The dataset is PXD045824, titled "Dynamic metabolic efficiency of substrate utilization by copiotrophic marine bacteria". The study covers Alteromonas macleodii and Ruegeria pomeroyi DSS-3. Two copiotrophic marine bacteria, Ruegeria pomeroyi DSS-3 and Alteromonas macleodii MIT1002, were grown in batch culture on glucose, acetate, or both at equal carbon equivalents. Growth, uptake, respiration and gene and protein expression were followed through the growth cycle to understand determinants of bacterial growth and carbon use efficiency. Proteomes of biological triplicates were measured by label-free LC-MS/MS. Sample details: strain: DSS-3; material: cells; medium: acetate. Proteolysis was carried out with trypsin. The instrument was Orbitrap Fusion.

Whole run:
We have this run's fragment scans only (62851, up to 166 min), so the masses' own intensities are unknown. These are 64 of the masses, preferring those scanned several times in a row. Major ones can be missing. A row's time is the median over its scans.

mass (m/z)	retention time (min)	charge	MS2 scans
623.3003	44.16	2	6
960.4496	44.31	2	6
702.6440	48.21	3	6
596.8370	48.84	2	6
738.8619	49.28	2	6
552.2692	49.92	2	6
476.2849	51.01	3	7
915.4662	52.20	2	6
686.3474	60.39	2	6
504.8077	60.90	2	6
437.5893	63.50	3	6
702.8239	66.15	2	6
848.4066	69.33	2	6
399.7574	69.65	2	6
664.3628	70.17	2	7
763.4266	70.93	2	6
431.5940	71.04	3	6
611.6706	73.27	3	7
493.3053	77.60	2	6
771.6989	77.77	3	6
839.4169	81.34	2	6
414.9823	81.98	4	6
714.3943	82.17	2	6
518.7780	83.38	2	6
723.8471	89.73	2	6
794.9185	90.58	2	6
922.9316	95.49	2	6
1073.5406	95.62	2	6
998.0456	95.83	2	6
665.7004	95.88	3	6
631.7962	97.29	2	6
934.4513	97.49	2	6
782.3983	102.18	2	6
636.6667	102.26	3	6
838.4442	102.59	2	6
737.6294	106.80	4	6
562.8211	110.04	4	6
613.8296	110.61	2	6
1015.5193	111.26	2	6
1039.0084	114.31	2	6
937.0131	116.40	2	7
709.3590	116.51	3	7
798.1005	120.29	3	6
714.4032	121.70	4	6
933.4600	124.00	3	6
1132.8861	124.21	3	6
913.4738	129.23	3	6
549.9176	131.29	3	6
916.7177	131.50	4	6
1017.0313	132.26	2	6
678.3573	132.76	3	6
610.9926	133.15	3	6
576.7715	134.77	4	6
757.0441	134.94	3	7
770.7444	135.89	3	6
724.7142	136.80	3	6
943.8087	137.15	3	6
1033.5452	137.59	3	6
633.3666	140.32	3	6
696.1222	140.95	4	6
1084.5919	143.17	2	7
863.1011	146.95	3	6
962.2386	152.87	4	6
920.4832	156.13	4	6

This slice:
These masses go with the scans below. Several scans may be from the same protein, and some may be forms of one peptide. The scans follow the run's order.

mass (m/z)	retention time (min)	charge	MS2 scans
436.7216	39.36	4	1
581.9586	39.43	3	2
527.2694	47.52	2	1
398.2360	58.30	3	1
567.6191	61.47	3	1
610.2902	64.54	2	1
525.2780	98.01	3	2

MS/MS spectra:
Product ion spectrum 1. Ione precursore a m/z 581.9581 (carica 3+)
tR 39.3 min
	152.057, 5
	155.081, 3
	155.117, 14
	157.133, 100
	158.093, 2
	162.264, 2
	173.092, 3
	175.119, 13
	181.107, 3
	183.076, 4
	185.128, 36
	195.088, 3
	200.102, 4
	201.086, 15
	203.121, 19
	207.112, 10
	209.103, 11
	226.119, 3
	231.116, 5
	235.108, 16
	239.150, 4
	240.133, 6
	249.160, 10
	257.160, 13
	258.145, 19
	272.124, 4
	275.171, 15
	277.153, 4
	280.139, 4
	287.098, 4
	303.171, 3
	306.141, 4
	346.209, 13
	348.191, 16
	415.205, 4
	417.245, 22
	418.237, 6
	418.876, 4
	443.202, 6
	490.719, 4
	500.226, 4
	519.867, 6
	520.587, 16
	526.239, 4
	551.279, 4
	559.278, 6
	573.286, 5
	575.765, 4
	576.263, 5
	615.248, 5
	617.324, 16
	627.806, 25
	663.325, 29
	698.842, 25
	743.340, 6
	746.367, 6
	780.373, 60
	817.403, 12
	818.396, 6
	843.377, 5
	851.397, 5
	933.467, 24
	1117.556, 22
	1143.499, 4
Sequence: ALYAAHGDKAEAEAAQK - 99%
Peak labels: 157.133 is a2, 173.092 is internal-AE-CO, 181.107 is internal-AH-CO, 183.076 is internal-AE-H2O, 185.128 is b2, 195.088 is internal-HG, 200.102 is internal-AQ, 201.086 is internal-AE, 207.112 is internal-YA-CO, 209.103 is internal-AH, 235.108 is internal-YA, 249.160 is internal-LY-CO, 257.160 is y2-H2O, 258.145 is y2-NH3, 272.124 is internal-AEA, 275.171 is y2, 277.153 is internal-LY, 280.139 is internal-AAH, 346.209 is y3, 348.191 is b3, 417.245 is y4, 443.202 is internal-YAAH, 520.587 is y15^3+, 559.278 is y11^2+, 617.324 is y6, 627.806 is y12^2+, 663.325 is y13^2+, 698.842 is y14^2+, 746.367 is y7, 780.373 is y15^2+, 817.403 is y8, 1117.556 is y11

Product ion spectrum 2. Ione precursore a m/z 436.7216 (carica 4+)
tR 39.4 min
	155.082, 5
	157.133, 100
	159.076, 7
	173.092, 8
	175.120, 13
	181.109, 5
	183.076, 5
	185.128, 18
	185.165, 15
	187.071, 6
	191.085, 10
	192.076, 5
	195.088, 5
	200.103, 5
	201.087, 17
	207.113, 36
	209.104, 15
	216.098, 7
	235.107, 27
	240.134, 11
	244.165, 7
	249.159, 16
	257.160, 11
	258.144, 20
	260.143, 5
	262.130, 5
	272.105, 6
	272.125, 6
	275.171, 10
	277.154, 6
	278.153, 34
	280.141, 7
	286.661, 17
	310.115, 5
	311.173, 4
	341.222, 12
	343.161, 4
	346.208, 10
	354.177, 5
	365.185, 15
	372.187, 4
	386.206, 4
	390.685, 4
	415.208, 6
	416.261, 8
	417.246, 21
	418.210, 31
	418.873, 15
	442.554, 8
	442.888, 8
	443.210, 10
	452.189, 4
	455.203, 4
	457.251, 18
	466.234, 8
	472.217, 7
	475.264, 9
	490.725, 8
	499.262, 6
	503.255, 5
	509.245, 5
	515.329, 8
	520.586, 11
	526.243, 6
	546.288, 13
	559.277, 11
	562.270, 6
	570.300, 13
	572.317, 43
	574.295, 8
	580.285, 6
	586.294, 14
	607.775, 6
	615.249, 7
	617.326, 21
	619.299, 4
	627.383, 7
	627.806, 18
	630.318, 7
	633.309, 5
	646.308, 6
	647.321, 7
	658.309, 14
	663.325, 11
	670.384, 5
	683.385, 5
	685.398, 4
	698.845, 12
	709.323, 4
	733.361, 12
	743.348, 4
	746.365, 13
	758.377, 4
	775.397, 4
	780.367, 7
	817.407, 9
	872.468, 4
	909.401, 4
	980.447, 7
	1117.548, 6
Same neutral mass as scan 1, in a different charge state and at about the same time. Recurring here: scan 1's y7, y8, y11, y11^2+, y12^2+, y13^2+, y14^2+ and y15^3+.
Sequence: ALYAAHGDKAEAEAAQK - 99%
Peak labels: 157.133 is a2, 185.128 is b2, 257.160 is y2-H2O, 258.144 is y2-NH3, 272.125 is internal-AEA, 275.171 is y2, 280.141 is internal-AAH, 310.115 is internal-HGD, 343.161 is internal-AEAA, 346.208 is y3, 354.177 is y10^3+, 372.187 is internal-GDKA, 417.246 is y4, 418.873 is y12^3+, 442.554 is y13^3+, 442.888 is y13^3+ isotope, 443.210 is b13^3+, 466.234 is y14^3+, 520.586 is y15^3+, 546.288 is y5, 559.277 is y11^2+, 617.326 is y6, 619.299 is y12-NH3^2+, 627.806 is y12^2+, 663.325 is y13^2+, 698.845 is y14^2+, 746.365 is y7, 817.407 is y8, 1117.548 is y11

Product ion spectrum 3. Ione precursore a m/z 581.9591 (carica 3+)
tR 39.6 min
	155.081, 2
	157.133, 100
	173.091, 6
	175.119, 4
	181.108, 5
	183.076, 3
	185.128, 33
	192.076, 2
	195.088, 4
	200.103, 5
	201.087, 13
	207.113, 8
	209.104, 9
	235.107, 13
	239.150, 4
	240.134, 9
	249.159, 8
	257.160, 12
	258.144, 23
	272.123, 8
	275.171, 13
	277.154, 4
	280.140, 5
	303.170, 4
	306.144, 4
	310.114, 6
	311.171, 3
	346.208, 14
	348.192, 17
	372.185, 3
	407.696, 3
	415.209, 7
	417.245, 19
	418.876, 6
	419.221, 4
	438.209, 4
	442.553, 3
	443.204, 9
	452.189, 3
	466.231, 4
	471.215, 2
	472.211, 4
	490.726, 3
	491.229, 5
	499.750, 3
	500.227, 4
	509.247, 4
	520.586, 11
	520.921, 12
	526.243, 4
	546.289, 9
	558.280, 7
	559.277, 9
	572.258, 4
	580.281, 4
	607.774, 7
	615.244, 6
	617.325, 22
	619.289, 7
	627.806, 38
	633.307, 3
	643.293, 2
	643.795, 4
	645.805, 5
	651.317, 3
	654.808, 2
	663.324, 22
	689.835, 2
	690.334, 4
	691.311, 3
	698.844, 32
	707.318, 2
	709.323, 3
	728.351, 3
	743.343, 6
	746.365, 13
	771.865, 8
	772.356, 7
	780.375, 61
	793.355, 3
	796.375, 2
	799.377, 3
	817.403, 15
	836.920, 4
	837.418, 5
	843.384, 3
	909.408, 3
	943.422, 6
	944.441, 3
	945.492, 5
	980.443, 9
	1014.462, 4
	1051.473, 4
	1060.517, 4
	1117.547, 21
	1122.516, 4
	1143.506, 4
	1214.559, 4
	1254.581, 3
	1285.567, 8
The same neutral mass as scan 2, at another charge and at about the same time. Shared peaks include that scan's y8, y11, y11^2+, y12^2+, y13^2+, y14^2+, y14^3+ and y15^3+.
Sequence: ALYAAHGDKAEAEAAQK - 99%
Peak labels: 157.133 is a2, 173.091 is internal-AE-CO, 181.108 is internal-AH-CO, 183.076 is internal-AE-H2O, 185.128 is b2, 195.088 is internal-HG, 200.103 is internal-AQ, 201.087 is internal-AE, 207.113 is internal-YA-CO, 209.104 is internal-AH, 235.107 is internal-YA, 249.159 is internal-LY-CO, 257.160 is y2-H2O, 258.144 is y2-NH3, 272.123 is internal-AEA, 275.171 is y2, 277.154 is internal-LY, 280.140 is internal-AAH, 306.144 is internal-YAA, 310.114 is internal-HGD, 346.208 is y3, 348.192 is b3, 372.185 is internal-GDKA, 417.245 is y4, 438.209 is internal-HGDK, 443.204 is internal-YAAH, 466.231 is y14^3+, 520.586 is y15^3+, 520.921 is y15^3+ isotope, 546.289 is y5, 558.280 is y16^3+, 559.277 is y11^2+, 617.325 is y6, 619.289 is y12-NH3^2+, 627.806 is y12^2+, 654.808 is y13-NH3^2+, 663.324 is y13^2+, 689.835 is y14-H2O^2+, 690.334 is y14-NH3^2+, 698.844 is y14^2+, 728.351 is y7-H2O, 746.365 is y7, 771.865 is y15-NH3^2+, 780.375 is y15^2+, 799.377 is b8, 817.403 is y8, 836.920 is y16^2+, 837.418 is y16^2+ isotope, 945.492 is y9, 1060.517 is y10, 1117.547 is y11

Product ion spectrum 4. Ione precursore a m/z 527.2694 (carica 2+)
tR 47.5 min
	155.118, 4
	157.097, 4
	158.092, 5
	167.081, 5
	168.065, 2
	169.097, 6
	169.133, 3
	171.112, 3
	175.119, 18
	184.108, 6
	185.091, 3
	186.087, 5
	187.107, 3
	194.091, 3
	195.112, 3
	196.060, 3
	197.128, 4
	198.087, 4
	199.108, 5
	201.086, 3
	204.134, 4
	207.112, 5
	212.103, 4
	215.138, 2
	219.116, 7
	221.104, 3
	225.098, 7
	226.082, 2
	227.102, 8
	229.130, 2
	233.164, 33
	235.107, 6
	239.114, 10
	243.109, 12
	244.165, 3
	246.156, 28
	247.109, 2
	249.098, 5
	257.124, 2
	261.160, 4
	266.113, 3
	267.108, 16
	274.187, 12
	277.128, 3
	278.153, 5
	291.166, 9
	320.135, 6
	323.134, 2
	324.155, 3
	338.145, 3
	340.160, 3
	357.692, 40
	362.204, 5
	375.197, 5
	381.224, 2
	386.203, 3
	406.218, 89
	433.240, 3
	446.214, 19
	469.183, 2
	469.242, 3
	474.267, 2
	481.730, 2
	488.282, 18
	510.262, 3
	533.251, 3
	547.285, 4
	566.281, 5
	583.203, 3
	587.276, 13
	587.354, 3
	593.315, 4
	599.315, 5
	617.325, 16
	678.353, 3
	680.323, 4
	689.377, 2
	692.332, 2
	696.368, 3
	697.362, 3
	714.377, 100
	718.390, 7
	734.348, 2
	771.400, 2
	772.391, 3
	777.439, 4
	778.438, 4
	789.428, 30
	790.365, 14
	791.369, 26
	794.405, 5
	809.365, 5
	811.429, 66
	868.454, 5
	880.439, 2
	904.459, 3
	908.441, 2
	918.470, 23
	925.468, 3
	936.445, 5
Sequence: GANPPELEAR - 99%
Peak labels: 158.092 is y1-NH3, 175.119 is y1, 184.108 is internal-NP-CO, 186.087 is internal-AN, 195.112 is internal-PP, 199.108 is internal-PE-CO, 201.086 is internal-EA, 212.103 is internal-NP, 225.098 is b3-H2O, 226.082 is b3-NH3, 227.102 is internal-PE, 229.130 is y2-NH3, 243.109 is b3, 246.156 is y2, 323.134 is b4-NH3, 324.155 is internal-PPE, 340.160 is b4, 357.692 is y6^2+, 375.197 is y3, 406.218 is y7^2+, 488.282 is y4, 566.281 is internal-PPELE, 599.315 is y5-H2O, 617.325 is y5, 696.368 is y6-H2O, 714.377 is y6, 790.365 is b8-H2O, 794.405 is y7-NH3, 811.429 is y7, 908.441 is y8-NH3, 925.468 is y8
Apparently also in the isolation window: HEAMIAEVR [z=2] - 267.108 is b2, 274.187 is y2, 338.145 is b3, 469.183 is b4, 474.267 is y4, 587.354 is y5, 718.390 is y6, 789.428 is y7, 918.470 is y8

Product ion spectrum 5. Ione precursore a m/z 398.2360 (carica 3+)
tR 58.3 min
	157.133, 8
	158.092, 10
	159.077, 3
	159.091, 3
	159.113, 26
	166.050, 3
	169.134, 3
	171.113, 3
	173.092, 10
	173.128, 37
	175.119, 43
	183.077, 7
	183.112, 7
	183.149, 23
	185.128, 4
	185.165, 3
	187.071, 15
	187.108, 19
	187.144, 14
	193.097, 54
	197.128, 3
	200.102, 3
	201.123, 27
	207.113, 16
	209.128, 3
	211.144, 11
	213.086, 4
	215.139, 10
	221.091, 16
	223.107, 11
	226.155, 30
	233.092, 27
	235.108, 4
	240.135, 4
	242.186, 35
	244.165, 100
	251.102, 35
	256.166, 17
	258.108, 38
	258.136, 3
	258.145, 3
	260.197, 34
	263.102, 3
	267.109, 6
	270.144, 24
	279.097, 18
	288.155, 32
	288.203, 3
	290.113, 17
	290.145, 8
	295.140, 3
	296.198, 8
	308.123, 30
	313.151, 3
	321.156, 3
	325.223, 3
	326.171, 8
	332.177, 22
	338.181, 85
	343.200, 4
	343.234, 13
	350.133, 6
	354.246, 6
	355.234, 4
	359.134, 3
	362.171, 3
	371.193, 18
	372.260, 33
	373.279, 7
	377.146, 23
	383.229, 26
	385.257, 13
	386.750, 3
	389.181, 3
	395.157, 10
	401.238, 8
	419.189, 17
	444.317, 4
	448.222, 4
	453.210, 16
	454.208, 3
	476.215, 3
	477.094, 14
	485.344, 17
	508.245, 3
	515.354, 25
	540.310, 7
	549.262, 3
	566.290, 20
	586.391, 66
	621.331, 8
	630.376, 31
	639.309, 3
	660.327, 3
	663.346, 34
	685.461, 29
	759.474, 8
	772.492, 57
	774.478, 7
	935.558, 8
Sequence: ISGYSVTLKPK - 99%
Peak labels: 173.128 is a2, 183.112 is b2-H2O, 201.123 is b2, 226.155 is y2-H2O, 240.135 is b3-H2O, 244.165 is y2, 258.145 is b3, 270.144 is internal-SVT-H2O, 288.155 is internal-SVT, 290.113 is internal-SGY-H2O, 308.123 is internal-SGY, 343.234 is y6^2+, 355.234 is y3-NH3, 372.260 is y3, 386.750 is y7^2+, 395.157 is internal-SGYS, 401.238 is internal-SVTL, 485.344 is y4, 508.245 is b5, 540.310 is y10^2+, 586.391 is y5, 685.461 is y6, 772.492 is y7, 935.558 is y8

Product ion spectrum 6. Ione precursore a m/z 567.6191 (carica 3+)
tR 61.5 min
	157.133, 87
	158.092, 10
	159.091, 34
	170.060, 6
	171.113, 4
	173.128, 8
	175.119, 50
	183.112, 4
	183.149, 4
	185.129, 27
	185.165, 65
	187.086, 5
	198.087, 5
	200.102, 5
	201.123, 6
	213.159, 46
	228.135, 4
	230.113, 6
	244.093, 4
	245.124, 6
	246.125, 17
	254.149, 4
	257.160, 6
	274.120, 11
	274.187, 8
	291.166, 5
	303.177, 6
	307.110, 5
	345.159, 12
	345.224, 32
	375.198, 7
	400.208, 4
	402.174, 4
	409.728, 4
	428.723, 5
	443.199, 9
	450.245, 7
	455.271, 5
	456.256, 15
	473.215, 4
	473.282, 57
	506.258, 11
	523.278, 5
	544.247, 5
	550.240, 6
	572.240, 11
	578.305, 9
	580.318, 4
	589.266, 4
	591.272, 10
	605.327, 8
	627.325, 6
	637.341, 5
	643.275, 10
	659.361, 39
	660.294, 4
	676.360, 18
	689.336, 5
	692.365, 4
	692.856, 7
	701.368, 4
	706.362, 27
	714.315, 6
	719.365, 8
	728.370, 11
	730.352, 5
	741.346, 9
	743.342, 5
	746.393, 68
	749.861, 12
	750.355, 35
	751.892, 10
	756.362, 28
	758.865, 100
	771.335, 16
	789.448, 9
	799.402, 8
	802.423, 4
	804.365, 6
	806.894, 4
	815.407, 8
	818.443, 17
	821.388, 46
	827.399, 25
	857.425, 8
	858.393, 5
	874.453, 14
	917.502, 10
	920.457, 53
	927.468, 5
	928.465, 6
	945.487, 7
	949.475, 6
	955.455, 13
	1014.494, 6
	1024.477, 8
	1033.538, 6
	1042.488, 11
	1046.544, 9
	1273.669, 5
Sequence: ALGNRDEAQSWQAVR - 99%
Peak labels: 157.133 is a2, 158.092 is y1-NH3, 159.091 is imm. W, 171.113 is internal-LG, 175.119 is y1, 185.129 is b2, 200.102 is internal-AQ, 246.125 is internal-SW-CO, 257.160 is y2-NH3, 274.120 is internal-SW, 274.187 is y2, 345.224 is y3, 402.174 is internal-QSW, 428.723 is y7-H2O^2+, 443.199 is internal-GNRD, 455.271 is y4-H2O, 456.256 is y4-NH3, 473.215 is internal-AQSW, 473.282 is y4, 627.325 is b6, 659.361 is y5, 728.370 is a7, 730.352 is y12^2+, 746.393 is y6, 749.861 is y13-H2O^2+, 750.355 is y13-NH3^2+, 756.362 is b7, 758.865 is y13^2+, 799.402 is a8, 806.894 is y14-NH3^2+, 815.407 is y14^2+, 827.399 is b8, 857.425 is y7-NH3, 874.453 is y7, 927.468 is a9, 928.465 is y8-NH3, 945.487 is y8, 955.455 is b9, 1014.494 is a10, 1024.477 is b10-H2O, 1042.488 is b10
Apparently also in the isolation window: VLVDQQFQR [z=2] - 213.159 is b2, 303.177 is y2, 450.245 is y3, 578.305 is y4, 706.362 is y5, 821.388 is y6, 920.457 is y7, 1033.538 is y8

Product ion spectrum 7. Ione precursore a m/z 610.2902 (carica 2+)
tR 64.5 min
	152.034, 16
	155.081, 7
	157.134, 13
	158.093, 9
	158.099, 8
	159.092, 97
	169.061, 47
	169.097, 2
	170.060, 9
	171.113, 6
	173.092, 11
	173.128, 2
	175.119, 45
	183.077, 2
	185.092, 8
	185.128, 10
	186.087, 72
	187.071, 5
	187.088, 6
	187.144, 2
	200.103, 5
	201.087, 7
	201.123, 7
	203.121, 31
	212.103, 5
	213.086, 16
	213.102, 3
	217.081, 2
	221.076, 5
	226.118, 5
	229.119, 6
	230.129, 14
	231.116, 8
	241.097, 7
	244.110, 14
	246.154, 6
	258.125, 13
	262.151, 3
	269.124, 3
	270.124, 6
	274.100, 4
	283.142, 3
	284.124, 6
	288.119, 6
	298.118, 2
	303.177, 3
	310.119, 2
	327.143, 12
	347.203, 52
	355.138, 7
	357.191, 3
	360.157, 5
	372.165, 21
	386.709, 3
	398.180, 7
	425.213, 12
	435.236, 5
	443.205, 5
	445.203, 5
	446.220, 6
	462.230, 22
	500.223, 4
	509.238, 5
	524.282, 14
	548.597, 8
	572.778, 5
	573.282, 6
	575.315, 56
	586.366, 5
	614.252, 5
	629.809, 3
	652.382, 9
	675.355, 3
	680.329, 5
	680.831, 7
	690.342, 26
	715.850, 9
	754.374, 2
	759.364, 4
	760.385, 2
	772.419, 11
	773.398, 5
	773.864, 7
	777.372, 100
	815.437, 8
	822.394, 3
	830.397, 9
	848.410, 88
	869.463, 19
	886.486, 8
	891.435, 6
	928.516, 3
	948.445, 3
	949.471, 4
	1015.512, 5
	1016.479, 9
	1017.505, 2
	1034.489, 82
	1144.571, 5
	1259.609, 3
Sequence: GQWASDIDTAR - 99%
Peak labels: 155.081 is internal-TA-H2O, 158.093 is a2, 159.092 is imm. W, 169.061 is b2-NH3, 173.092 is internal-TA, 175.119 is y1, 186.087 is b2, 201.123 is internal-DI-CO, 217.081 is internal-DT, 229.119 is internal-DI, 230.129 is internal-WA-CO, 246.154 is y2, 258.125 is internal-WA, 288.119 is internal-DTA, 347.203 is y3, 355.138 is b3-NH3, 372.165 is b3, 443.205 is b4, 445.203 is y4-NH3, 462.230 is y4, 509.238 is y9-NH3^2+, 572.778 is y10-H2O^2+, 573.282 is y10-H2O^2+ isotope, 575.315 is y5, 690.342 is y6, 759.364 is y7-H2O, 777.372 is y7, 830.397 is y8-H2O, 848.410 is y8, 1016.479 is y9-H2O, 1034.489 is y9
Apparently also in the isolation window: LAPDATNEEAYKVYSR [z=3] - 185.128 is b2, 262.151 is y2, 425.213 is y3, 524.282 is y4, 652.382 is y5, 815.437 is y6

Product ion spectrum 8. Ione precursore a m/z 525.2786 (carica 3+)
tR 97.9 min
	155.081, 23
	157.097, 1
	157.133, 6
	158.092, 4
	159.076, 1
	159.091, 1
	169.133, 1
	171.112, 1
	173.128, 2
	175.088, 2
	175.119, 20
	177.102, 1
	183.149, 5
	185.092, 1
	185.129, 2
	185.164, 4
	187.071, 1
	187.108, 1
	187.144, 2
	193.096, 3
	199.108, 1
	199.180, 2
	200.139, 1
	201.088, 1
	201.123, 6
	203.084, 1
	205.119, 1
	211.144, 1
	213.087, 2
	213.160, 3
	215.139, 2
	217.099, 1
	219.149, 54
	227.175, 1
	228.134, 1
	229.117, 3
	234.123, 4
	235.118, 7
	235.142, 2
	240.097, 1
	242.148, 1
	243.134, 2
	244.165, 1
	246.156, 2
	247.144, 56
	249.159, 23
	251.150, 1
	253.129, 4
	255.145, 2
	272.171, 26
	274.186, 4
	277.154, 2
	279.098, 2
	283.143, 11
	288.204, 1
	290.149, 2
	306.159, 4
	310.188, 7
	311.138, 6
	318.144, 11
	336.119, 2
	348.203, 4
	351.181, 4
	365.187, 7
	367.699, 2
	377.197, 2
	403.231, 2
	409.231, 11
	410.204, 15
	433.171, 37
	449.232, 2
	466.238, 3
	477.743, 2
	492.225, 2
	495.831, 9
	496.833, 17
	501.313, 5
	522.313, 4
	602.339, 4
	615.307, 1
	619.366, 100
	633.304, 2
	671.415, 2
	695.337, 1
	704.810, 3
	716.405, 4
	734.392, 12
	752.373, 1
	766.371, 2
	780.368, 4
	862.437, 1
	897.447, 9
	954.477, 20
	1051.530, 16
Sequence: VFYIPGYDPIHPR - 99%
Peak labels: 155.081 is internal-PG, 158.092 is y1-NH3, 175.119 is y1, 183.149 is internal-IP-CO, 185.092 is internal-DP-CO, 205.119 is y3^2+, 211.144 is internal-IP, 213.087 is internal-DP, 219.149 is a2, 235.118 is internal-HP, 247.144 is b2, 249.159 is internal-YI-CO, 251.150 is internal-IH, 255.145 is y2-NH3, 272.171 is y2, 277.154 is internal-YI, 279.098 is internal-YD, 283.143 is internal-FY-CO, 310.188 is y5^2+, 311.138 is internal-FY, 318.144 is internal-PGY, 336.119 is internal-GYD, 348.203 is internal-PIH, 367.699 is y6^2+, 409.231 is y3, 410.204 is b3, 433.171 is internal-PGYD, 449.232 is y7^2+, 477.743 is y8^2+, 522.313 is y4, 619.366 is y5, 734.392 is y6, 897.447 is y7, 954.477 is y8, 1051.530 is y9

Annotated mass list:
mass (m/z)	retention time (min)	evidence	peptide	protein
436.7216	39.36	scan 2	ALYAAHGDKAEAEAAQK	Uncharacterized protein (Q5LTH6)
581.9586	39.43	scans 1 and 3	ALYAAHGDKAEAEAAQK	Uncharacterized protein (Q5LTH6)
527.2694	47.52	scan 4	GANPPELEAR	Uncharacterized protein (Q5LS72)
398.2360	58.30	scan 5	ISGYSVTLKPK	Uncharacterized protein (Q5LS72)
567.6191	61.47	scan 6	ALGNRDEAQSWQAVR	Uncharacterized protein (Q5LTH6)
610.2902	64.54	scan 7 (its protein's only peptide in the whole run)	GQWASDIDTAR	Renal dipeptidase family protein (Q5LNL3) (rests on one peptide)
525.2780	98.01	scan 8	VFYIPGYDPIHPR	Uncharacterized protein (Q5LS72)

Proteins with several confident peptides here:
- Scans 1, 2, 3 and 6: 2 peptides of Uncharacterized protein (SPO1438, Q5LTH6). These scans cover residues 41-57 and 63-77 of its 89 residues.
- Scans 4, 5 and 8: 3 peptides of Uncharacterized protein (SPO1897, Q5LS72). These scans cover residues 15-27, 43-53 and 203-212 of its 410 residues.